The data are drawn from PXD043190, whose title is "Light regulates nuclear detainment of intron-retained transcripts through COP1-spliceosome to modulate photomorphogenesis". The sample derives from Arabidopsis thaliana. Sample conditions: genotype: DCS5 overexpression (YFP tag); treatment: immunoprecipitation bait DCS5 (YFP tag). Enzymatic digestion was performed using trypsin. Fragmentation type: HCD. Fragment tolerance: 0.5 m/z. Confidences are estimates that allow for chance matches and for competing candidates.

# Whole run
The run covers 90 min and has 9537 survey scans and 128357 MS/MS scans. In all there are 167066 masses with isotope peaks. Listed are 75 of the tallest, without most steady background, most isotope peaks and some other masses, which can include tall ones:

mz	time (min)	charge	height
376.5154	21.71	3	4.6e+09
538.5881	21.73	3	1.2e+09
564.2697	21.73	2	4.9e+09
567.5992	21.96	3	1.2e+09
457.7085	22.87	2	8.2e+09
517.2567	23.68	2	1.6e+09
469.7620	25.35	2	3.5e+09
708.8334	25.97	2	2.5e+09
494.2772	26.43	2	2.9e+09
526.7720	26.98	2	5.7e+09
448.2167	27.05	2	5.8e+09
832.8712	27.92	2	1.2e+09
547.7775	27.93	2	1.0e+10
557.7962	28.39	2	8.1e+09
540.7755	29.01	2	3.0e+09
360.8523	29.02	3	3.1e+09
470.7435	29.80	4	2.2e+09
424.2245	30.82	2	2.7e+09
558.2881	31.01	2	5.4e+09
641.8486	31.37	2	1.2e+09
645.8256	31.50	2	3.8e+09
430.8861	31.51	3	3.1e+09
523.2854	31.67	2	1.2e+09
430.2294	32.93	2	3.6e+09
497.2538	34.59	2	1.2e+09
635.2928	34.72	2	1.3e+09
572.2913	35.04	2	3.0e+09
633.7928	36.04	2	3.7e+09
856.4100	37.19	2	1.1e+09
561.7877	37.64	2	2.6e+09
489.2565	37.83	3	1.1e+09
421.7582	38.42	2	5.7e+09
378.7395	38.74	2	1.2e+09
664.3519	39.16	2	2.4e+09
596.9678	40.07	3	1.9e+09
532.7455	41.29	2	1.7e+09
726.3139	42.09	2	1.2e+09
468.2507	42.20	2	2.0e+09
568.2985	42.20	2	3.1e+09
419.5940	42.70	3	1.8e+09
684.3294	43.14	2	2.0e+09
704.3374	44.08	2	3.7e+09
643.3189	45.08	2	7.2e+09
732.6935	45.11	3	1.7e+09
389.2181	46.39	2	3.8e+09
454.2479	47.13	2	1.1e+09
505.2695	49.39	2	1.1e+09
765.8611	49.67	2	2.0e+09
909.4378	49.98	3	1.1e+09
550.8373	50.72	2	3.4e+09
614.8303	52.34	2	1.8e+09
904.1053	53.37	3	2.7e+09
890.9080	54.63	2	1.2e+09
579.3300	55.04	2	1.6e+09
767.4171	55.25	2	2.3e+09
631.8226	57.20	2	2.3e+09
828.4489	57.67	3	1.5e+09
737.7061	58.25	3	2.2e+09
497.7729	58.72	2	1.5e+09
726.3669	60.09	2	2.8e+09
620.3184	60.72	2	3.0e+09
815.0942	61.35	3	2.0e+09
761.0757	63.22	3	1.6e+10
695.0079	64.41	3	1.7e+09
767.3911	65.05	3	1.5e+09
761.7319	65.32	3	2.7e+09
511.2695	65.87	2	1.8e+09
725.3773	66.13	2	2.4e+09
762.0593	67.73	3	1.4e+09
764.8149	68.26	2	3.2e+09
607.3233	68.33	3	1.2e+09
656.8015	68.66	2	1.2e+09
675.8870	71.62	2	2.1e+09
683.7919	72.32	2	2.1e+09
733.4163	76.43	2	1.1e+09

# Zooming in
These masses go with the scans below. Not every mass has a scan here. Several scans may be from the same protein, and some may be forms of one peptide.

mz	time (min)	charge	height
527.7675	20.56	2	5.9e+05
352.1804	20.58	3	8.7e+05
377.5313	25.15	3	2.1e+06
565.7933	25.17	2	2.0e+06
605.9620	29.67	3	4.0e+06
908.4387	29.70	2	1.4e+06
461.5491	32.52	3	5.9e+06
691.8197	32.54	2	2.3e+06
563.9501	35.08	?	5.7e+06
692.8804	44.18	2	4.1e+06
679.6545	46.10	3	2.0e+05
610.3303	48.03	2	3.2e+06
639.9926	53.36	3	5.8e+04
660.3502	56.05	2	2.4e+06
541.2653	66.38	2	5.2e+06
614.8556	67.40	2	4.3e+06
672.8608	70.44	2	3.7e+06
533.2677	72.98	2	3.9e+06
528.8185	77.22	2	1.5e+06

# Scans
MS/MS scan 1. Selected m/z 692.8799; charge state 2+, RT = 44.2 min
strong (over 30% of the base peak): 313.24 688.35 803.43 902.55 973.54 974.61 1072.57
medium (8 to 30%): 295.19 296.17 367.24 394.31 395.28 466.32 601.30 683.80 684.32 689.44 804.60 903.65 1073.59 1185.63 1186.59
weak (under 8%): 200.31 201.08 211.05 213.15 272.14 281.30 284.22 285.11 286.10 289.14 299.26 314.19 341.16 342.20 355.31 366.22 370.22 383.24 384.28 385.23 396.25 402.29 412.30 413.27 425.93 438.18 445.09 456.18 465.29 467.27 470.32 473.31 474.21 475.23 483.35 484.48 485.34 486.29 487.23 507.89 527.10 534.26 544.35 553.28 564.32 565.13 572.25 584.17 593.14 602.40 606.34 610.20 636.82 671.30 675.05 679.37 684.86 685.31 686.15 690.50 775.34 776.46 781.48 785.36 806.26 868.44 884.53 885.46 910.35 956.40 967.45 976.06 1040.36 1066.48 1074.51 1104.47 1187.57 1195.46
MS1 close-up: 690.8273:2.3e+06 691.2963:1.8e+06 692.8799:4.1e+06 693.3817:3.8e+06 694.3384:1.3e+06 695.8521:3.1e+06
Sequences that fit: {"QALVAVDSGAAINR": 0.99}
Protein: Ketol-acid reductoisomerase, chloroplastic (At3g58610, Q05758)
Interpreted peaks:
mz,ion
272.14,y2-NH3
289.14,y2
295.19,b3-H2O
296.17,b3-NH3
313.24,b3
394.31,b4-H2O
395.28,b4-NH3
396.25,b4-NH3 iso1
402.29,y3
412.30,b4
465.29,b5-H2O
466.32,b5-NH3
467.27,b5-NH3 iso1
473.31,y4
483.35,b5
544.35,y5
564.32,b6-H2O
601.30,y6
602.40,y6 iso1
679.37,b7-H2O
683.80,prec-H2O++
688.35,y7
689.44,y7 iso1
803.43,y8
804.60,y8 iso1
885.46,y9-NH3
902.55,y9
903.65,y9 iso1
973.54,y10
974.61,y10 iso1
1072.57,y11
1073.59,y11 iso1
1185.63,y12
1186.59,y12 iso1

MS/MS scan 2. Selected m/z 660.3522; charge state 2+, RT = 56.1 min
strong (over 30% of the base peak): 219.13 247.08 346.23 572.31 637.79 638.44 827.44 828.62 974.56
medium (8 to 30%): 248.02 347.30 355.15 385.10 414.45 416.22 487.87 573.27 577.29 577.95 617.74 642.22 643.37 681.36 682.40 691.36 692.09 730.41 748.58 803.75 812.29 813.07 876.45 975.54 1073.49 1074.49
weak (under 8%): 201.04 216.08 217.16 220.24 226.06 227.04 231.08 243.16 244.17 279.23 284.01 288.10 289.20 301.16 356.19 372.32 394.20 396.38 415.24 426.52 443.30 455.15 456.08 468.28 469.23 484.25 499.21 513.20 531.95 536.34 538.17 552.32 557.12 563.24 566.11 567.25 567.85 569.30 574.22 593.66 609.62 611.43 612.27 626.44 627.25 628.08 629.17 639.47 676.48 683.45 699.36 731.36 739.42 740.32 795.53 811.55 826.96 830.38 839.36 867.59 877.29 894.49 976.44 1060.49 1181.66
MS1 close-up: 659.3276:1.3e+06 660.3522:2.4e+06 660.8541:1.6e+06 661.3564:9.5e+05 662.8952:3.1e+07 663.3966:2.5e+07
Sequences that fit: {"VFVFPSAPQAEK": 0.99}
Protein: hypothetical protein (AT9943_LOCUS23186, A0A7G2FN03)
Interpreted peaks:
mz,ion
219.13,a2
247.08,b2
346.23,b3
414.45,y8++
487.87,y9++
572.31,y5
573.27,y5 iso1
626.44,y6-NH3
643.37,y6
730.41,y7
731.36,y7 iso1
827.44,y8
828.62,y8 iso1
974.56,y9
975.54,y9 iso1
1073.49,y10

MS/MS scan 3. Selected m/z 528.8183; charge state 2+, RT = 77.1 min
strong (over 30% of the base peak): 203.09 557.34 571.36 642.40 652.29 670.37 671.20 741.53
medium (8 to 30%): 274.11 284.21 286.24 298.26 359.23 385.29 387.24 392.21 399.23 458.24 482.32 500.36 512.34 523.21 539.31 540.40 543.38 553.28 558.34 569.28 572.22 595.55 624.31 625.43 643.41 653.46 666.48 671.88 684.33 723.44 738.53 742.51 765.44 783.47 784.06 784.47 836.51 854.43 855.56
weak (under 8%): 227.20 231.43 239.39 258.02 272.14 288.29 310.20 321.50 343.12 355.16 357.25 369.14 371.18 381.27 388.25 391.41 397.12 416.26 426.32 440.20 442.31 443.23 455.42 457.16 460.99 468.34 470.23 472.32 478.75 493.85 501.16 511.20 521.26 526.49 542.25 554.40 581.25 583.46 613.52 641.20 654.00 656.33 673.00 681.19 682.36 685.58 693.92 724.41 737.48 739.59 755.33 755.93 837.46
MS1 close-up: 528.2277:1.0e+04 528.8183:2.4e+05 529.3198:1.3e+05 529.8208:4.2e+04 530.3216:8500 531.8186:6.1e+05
Sequences that fit: {"VALTGDIIALA": 0.99}
Protein: Elongation factor G, chloroplastic (CPEFG, Q9SI75)
Interpreted peaks:
mz,ion
203.09,y2
274.11,y3
284.21,b3
357.25,a4
385.29,b4
387.24,y4
388.25,y4 iso1
442.31,b5
500.36,y5
539.31,b6-H2O
540.40,b6-H2O iso1
557.34,b6
558.34,b6 iso1
652.29,b7-H2O
653.46,b7-H2O iso1
670.37,b7
671.20,b7 iso1
765.44,b8-H2O
783.47,b8
836.51,b9-H2O
837.46,b9-H2O iso1
854.43,b9

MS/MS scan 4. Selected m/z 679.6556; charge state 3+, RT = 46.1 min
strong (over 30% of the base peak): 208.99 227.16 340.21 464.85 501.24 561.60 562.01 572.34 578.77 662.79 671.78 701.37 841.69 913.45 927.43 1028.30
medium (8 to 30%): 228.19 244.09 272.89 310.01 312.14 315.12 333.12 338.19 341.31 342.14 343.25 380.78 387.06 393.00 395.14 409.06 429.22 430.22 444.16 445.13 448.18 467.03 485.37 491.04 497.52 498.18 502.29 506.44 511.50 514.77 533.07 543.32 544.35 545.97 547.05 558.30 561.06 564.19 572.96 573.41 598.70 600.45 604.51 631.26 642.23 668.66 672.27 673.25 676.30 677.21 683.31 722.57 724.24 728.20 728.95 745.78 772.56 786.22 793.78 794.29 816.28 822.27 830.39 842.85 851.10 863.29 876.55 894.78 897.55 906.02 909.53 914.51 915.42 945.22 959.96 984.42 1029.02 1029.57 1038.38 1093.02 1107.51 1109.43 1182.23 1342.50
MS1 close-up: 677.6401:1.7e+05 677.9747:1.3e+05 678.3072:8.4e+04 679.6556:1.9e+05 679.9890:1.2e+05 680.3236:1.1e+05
Sequences that fit: {"EPEPEIWKDPDEAGTPAR": 0.99}
Protein: AT3g19120/MVI11_3 (At3g19120, Q9LJL8)
Interpreted peaks:
mz,ion
227.16,b2
338.19,b3-H2O
343.25,y3
444.16,y4
501.24,y5
502.29,y5 iso1
514.77,y10++
561.60,y15+++
564.19,b5-H2O
572.34,y6
578.77,y11++
671.78,y12++
701.37,y7
816.28,y8
841.69,y15++
906.02,y16++
913.45,y9
914.51,y9 iso1

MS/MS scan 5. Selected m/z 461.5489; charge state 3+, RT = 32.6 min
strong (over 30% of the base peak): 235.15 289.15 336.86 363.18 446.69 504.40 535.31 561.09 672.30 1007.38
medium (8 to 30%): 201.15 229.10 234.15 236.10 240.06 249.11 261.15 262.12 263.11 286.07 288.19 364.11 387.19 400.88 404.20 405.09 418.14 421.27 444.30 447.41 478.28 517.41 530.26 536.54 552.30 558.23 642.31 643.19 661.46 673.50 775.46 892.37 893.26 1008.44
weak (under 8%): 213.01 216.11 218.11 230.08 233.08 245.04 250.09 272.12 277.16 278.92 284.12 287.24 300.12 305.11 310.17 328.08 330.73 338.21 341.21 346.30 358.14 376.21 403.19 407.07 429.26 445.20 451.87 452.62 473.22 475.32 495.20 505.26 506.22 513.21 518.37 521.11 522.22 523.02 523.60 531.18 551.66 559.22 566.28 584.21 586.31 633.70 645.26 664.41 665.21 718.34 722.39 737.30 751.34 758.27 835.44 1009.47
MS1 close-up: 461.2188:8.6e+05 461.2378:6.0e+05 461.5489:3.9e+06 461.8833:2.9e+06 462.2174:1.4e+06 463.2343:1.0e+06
Sequences that fit: {"VYLDGYHGDTSR": 0.99}
Protein: Methionine aminopeptidase 1B, chloroplastic (MAP1B, Q9FV52)
Interpreted peaks:
mz,ion
235.15,a2
262.12,y2
263.11,b2
336.86,y6++
363.18,y3
364.11,y3 iso1
376.21,b3
418.14,y7++
444.30,b8-H2O++
446.69,y8++
473.22,b4-H2O
478.28,y4
504.40,y9++
530.26,b5-H2O
535.31,y5
561.09,b10++ or y10++
642.31,y11++
672.30,y6
673.50,y6 iso1
835.44,y7
892.37,y8
893.26,y8 iso1
1007.38,y9
1008.44,y9 iso1

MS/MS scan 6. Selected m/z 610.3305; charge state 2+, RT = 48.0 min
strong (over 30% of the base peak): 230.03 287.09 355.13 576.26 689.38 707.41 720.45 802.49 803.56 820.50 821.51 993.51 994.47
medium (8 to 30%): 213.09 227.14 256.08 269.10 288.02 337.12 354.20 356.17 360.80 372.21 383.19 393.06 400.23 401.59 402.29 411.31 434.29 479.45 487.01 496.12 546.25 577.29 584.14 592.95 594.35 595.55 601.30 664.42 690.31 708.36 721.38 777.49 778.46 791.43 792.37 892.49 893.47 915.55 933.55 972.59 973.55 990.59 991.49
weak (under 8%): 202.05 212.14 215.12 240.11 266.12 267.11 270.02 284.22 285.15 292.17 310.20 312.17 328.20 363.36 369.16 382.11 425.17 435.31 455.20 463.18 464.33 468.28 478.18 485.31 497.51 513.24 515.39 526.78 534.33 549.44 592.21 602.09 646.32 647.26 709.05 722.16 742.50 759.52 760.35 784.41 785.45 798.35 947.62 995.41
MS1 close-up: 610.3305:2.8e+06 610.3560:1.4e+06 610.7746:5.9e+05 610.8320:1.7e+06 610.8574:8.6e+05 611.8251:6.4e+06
Sequences that fit: unidentified

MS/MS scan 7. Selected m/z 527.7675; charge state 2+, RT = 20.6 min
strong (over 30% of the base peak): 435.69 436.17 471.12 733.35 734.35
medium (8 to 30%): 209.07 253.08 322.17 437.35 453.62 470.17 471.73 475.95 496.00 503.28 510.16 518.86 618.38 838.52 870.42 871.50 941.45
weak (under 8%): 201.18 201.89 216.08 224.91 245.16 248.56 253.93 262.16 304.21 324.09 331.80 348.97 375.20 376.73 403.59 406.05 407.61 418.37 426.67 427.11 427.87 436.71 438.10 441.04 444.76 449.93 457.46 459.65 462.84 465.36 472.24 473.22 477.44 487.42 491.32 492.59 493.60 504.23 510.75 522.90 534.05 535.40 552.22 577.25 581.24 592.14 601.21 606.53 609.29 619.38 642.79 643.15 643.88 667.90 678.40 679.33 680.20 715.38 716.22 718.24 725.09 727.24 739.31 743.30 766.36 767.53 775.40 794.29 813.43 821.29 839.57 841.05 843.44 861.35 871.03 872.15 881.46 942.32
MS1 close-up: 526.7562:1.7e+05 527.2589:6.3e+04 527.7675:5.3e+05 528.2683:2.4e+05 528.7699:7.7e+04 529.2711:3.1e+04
Sequences that fit: {"LAHDDQISR": 0.99}
Protein: hypothetical protein (AT9943_LOCUS23186, A0A7G2FN03)
Interpreted peaks:
mz,ion
245.16,y2-NH3
262.16,y2
304.21,b3-H2O
322.17,b3
375.20,y3
435.69,y7++
471.12,y8++
503.28,y4
504.23,y4 iso1
518.86,prec-H2O++
552.22,b5
618.38,y5
619.38,y5 iso1
715.38,y6-H2O
733.35,y6
734.35,y6 iso1
775.40,b7-H2O
870.42,y7
941.45,y8
942.32,y8 iso1

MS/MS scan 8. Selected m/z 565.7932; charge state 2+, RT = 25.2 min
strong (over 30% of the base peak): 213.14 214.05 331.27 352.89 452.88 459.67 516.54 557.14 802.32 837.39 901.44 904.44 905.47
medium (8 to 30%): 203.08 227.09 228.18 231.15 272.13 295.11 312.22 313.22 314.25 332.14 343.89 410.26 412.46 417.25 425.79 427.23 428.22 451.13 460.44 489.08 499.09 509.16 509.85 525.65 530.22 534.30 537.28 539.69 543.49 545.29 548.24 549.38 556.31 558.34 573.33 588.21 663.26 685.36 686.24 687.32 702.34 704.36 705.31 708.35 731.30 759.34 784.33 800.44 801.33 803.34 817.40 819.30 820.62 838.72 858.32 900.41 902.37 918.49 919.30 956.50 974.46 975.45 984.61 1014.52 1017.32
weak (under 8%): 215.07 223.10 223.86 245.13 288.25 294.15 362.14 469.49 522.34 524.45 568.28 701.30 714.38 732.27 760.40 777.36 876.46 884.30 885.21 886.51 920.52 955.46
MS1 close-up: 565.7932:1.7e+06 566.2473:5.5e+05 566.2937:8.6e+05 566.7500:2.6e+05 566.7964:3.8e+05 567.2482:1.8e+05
Sequences that fit: {"VLVDEEDRR": 0.99}
Protein: Vacuolar protein sorting-associated protein 26A (VPS26A, Q9FJD0) (or a close relative)
Interpreted peaks:
mz,ion
213.14,b2
288.25,y4++
294.15,b3-H2O
312.22,b3
313.22,y2-H2O
331.27,y2
352.89,y5++
410.26,y6++ or b4-NH3
427.23,b4
459.67,y7++
516.54,y8++
556.31,b5
557.14,prec-H2O++
685.36,b6
687.32,y5-NH3
704.36,y5
705.31,y5 iso1
800.44,b7
802.32,y6-NH3
803.34,y6-NH3 iso1
819.30,y6
900.41,y7-H2O
901.44,y7-NH3
902.37,y7-NH3 iso1
918.49,y7
956.50,b8
1014.52,y8-NH3

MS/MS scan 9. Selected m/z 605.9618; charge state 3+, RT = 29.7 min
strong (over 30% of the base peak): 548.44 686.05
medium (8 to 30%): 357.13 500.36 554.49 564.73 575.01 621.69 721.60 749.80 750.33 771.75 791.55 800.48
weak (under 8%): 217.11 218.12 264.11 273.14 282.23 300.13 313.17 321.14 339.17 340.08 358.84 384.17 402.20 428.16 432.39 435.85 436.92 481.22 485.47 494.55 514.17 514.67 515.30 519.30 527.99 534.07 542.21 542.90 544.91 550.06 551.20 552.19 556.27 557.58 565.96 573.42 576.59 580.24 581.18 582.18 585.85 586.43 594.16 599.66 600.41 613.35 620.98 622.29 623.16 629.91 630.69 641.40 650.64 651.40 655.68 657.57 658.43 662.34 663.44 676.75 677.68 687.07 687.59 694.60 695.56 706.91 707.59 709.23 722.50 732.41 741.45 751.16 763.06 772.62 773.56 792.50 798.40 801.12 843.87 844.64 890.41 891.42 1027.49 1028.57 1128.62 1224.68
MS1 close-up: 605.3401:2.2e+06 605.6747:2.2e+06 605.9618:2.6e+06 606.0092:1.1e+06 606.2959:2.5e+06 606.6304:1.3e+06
Sequences that fit: {"ESTGAGANTHVETETLAK": 0.99}
Protein: Vacuolar protein sorting-associated protein 26A (VPS26A, Q9FJD0) (or a close relative)
Interpreted peaks:
mz,ion
217.11,b2
218.12,y2
300.13,b3-H2O
357.13,b4-H2O
432.39,y4
500.36,y15+++
564.73,y10++
621.69,y11++
662.34,y6
686.05,y13++
721.60,y14++
750.33,y15++
800.48,y16++
890.41,y8
891.42,y8 iso1
1027.49,y9
1028.57,y9 iso1

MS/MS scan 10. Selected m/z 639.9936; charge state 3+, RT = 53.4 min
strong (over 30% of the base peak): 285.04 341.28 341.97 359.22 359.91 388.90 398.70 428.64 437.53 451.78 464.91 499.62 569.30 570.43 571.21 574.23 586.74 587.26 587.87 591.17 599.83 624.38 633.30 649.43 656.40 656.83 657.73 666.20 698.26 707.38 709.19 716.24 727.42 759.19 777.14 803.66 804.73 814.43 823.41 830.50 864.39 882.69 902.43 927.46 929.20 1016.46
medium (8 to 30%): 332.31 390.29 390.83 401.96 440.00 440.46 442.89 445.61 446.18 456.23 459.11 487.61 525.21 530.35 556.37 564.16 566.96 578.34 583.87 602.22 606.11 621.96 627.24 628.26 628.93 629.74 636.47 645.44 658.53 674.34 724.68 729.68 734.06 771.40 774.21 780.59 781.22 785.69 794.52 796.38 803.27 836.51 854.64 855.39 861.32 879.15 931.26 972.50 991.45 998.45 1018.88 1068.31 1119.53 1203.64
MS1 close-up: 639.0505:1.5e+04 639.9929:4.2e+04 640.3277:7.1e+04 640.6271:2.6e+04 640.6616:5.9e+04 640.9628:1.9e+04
Sequences that fit: {"SFRDPLSVSDSASPIPSR": 0.99}
Protein: hypothetical protein (AT9943_LOCUS23186, A0A7G2FN03)
Interpreted peaks:
mz,ion
359.22,y3
451.78,b8++
569.30,y5
656.40,y6
727.42,y7
771.40,b15-H2O++
780.59,b15++
796.38,y8-H2O
814.43,y8
902.43,b8
1016.46,y10

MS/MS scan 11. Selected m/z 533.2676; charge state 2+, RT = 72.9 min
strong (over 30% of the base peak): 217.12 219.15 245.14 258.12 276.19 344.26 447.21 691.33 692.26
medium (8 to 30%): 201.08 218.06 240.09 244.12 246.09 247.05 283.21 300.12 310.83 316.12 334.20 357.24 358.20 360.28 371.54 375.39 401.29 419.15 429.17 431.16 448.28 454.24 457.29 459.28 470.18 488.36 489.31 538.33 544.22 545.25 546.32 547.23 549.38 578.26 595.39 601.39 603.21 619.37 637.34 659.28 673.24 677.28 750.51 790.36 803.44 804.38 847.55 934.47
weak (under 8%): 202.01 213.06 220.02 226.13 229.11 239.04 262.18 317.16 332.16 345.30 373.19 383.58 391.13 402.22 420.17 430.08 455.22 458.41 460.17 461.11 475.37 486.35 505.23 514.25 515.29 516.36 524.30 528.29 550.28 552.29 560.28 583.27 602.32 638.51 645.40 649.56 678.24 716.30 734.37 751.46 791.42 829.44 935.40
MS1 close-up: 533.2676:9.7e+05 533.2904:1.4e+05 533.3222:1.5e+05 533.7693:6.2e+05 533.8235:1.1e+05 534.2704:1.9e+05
Sequences that fit: {"IMSDPFVGSL": 0.99}
Protein: Elongation factor G, chloroplastic (CPEFG, Q9SI75)
Interpreted peaks:
mz,ion
217.12,a2
219.15,y2
245.14,b2
258.12,y3-H2O
276.19,y3
332.16,b3
357.24,y4-H2O
375.39,y4
419.15,a4
429.17,b4-H2O
430.08,b4-H2O iso1
447.21,b4
448.28,b4 iso1
524.30,prec-H2O++
544.22,b5
545.25,b5 iso1
601.39,y6-H2O
602.32,y6-H2O iso1
619.37,y6
673.24,b6-H2O
691.33,b6
692.26,b6 iso1
716.30,y7-H2O
734.37,y7
790.36,b7
791.42,b7 iso1
803.44,y8-H2O
829.44,b8-H2O
847.55,b8
934.47,b9
935.40,b9 iso1

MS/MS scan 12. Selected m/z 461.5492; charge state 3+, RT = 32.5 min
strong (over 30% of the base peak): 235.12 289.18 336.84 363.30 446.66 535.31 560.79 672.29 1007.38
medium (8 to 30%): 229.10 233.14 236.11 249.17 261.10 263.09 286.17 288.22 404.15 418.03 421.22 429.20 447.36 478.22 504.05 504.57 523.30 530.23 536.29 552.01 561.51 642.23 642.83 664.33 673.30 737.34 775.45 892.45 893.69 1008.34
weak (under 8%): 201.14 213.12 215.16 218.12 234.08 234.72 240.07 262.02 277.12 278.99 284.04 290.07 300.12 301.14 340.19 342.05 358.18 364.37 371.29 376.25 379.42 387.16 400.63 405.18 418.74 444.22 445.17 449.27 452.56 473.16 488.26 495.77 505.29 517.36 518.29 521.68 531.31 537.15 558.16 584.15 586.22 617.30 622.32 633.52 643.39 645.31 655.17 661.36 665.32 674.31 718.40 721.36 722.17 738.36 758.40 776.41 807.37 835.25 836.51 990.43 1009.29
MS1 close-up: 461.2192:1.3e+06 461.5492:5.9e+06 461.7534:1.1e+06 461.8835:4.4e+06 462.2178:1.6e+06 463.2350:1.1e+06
Same precursor as scan 5 and at about the same time. Recurring here: that scan's y5, y6, y6++, y8, y8++, y9, y9++ and y11++.
Sequences that fit: {"VYLDGYHGDTSR": 0.99}
Protein: Methionine aminopeptidase 1B, chloroplastic (MAP1B, Q9FV52)
Interpreted peaks:
mz,ion
235.12,a2
263.09,b2
336.84,y6++
363.30,y3
364.37,y3 iso1
376.25,b3
446.66,y8++
478.22,y4
504.57,y9++
530.23,b5-H2O
535.31,y5
536.29,y5 iso1
560.79,y10++
561.51,b10++
642.23,y11++
672.29,y6
673.30,y6 iso1
892.45,y8
1007.38,y9
1008.34,y9 iso1

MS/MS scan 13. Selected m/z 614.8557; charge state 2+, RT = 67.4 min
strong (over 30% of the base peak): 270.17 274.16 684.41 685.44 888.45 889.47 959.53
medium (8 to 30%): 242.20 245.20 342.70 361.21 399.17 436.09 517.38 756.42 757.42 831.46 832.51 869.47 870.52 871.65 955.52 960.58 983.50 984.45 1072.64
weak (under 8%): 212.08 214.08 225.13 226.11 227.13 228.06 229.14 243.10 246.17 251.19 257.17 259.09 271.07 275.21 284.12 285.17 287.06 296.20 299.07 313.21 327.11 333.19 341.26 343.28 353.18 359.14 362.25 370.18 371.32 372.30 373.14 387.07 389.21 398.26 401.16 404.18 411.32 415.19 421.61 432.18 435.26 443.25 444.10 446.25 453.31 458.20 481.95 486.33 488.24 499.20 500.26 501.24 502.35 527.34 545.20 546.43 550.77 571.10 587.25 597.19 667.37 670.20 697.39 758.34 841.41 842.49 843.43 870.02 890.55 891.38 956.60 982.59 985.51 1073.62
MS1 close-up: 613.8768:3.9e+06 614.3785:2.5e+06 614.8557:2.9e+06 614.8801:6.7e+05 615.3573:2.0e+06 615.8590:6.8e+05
Sequences that fit: {"GVLAGFPVVDVR": 0.99}
Protein: Elongation factor G, chloroplastic (CPEFG, Q9SI75)
Interpreted peaks:
mz,ion
242.20,a3
257.17,y2-NH3
270.17,b3
274.16,y2
313.21,a4
341.26,b4
342.70,y6++
389.21,y3
398.26,b5
488.24,y4
527.34,b6-H2O
587.25,y5
667.37,y6-NH3
684.41,y6
685.44,y6 iso1
831.46,y7
832.51,y7 iso1
870.52,y8-H2O
871.65,y8-H2O iso1
888.45,y8
889.47,y8 iso1
955.52,b10
956.60,b10 iso1
959.53,y9
960.58,y9 iso1
1072.64,y10
1073.62,y10 iso1

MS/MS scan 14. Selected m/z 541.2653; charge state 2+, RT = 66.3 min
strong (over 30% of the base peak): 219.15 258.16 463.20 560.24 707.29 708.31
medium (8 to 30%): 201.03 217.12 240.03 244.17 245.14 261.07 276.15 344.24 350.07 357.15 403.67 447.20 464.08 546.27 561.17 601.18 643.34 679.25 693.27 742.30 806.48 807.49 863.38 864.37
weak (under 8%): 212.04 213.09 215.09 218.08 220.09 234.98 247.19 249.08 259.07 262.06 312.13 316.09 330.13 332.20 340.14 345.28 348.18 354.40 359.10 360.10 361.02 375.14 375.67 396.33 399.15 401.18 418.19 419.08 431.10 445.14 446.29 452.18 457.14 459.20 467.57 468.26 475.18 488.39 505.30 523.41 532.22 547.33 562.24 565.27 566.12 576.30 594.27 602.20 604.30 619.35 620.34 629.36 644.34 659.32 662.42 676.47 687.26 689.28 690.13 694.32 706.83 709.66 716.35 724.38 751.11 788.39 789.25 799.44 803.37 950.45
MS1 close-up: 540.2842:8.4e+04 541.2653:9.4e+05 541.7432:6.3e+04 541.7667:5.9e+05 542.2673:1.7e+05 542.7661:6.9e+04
Relative to scan 11, this peptide measures about 16.00 Da heavier. The peaks in common include scan 11's y2, y3, y4 and y6. Shifted by that mass: that scan's b2 to 261.07, b3 to 348.18, b4 to 463.20, b5 to 560.24, b6 to 707.29.
Sequences that fit: {"IM(+15.99)SDPFVGSL": 0.99}
Protein: Elongation factor G, chloroplastic (CPEFG, Q9SI75)
Interpreted peaks:
mz,ion
201.03,y2-H2O
219.15,y2
258.16,y3-H2O
261.07,b2
276.15,y3
330.13,b3-H2O
348.18,b3
357.15,y4-H2O
375.14,y4
445.14,b4-H2O
463.20,b4
464.08,b4 iso1
560.24,b5
561.17,b5 iso1
619.35,y6
620.34,y6 iso1
689.28,b6-H2O
707.29,b6
708.31,b6 iso1
716.35,y7-H2O
788.39,b7-H2O
789.25,b7-H2O iso1
803.37,y8-H2O
806.48,b7
807.49,b7 iso1
863.38,b8

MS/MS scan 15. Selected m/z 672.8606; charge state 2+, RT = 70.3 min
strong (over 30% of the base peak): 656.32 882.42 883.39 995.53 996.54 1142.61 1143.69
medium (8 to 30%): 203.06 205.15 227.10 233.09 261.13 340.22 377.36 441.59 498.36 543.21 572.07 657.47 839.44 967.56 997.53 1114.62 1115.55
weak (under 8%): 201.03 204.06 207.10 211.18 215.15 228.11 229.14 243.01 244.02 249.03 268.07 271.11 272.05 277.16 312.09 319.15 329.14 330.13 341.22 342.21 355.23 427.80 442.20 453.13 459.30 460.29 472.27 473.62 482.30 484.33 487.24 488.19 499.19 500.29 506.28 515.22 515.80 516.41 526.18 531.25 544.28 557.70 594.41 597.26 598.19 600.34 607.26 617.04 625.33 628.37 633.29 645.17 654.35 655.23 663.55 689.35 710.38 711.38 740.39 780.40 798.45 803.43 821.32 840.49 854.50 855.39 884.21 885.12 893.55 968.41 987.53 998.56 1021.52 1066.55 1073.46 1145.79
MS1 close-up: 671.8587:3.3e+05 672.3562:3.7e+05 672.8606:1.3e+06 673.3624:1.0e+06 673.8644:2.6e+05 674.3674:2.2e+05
Sequences that fit: {"INLVDVGGGGLFSP": 0.90}
Protein: hypothetical protein (AT9943_LOCUS23186, A0A7G2FN03)
Interpreted peaks:
mz,ion
203.06,y2
211.18,b2-NH3
654.35,b6
882.42,b10
883.39,b10 iso1
967.56,a11
995.53,b11
996.54,b11 iso1
1114.62,a12
1142.61,b12
1143.69,b12 iso1

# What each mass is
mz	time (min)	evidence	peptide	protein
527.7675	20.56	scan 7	LAHDDQISR	hypothetical protein (A0A7G2FN03)
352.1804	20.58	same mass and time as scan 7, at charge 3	LAHDDQISR	hypothetical protein (A0A7G2FN03)
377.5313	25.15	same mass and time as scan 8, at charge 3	VLVDEEDRR	VPS26A (or a close relative)
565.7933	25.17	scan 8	VLVDEEDRR	VPS26A (or a close relative)
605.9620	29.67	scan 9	ESTGAGANTHVETETLAK	VPS26A (or a close relative)
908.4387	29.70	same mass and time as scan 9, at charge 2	ESTGAGANTHVETETLAK	VPS26A (or a close relative)
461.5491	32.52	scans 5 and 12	VYLDGYHGDTSR	MAP1B
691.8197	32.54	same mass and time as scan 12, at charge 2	VYLDGYHGDTSR	MAP1B
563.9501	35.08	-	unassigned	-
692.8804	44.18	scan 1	QALVAVDSGAAINR	At3g58610
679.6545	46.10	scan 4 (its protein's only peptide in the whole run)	EPEPEIWKDPDEAGTPAR	AT3g19120/MVI11_3 (Q9LJL8) (rests on one peptide)
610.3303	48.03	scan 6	unassigned	-
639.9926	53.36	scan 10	SFRDPLSVSDSASPIPSR	hypothetical protein (A0A7G2FN03)
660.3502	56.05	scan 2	VFVFPSAPQAEK	hypothetical protein (A0A7G2FN03)
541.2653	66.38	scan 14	IM(+15.99)SDPFVGSL	CPEFG
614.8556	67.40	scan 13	GVLAGFPVVDVR	CPEFG
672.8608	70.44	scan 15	INLVDVGGGGLFSP	hypothetical protein (A0A7G2FN03)
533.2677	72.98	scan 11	IMSDPFVGSL	CPEFG
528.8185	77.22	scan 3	VALTGDIIALA	CPEFG

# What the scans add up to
- Scans 2, 7, 10 and 15: 4 peptides of hypothetical protein (AT9943_LOCUS23186, A0A7G2FN03). These scans cover residues 54-62, 65-82, 813-826 and 1173-1184 of its 1602 residues.
- Scans 3, 11, 13 and 14: 3 peptides of Elongation factor G, chloroplastic (CPEFG, Q9SI75). These scans cover residues 403-412, 455-465 and 639-650 of its 783 residues.
- Scans 8 and 9: 2 peptides of Vacuolar protein sorting-associated protein 26A (VPS26A, Q9FJD0). These scans cover residues 215-232 and 277-285 of its 302 residues. Each could also come from a close relative.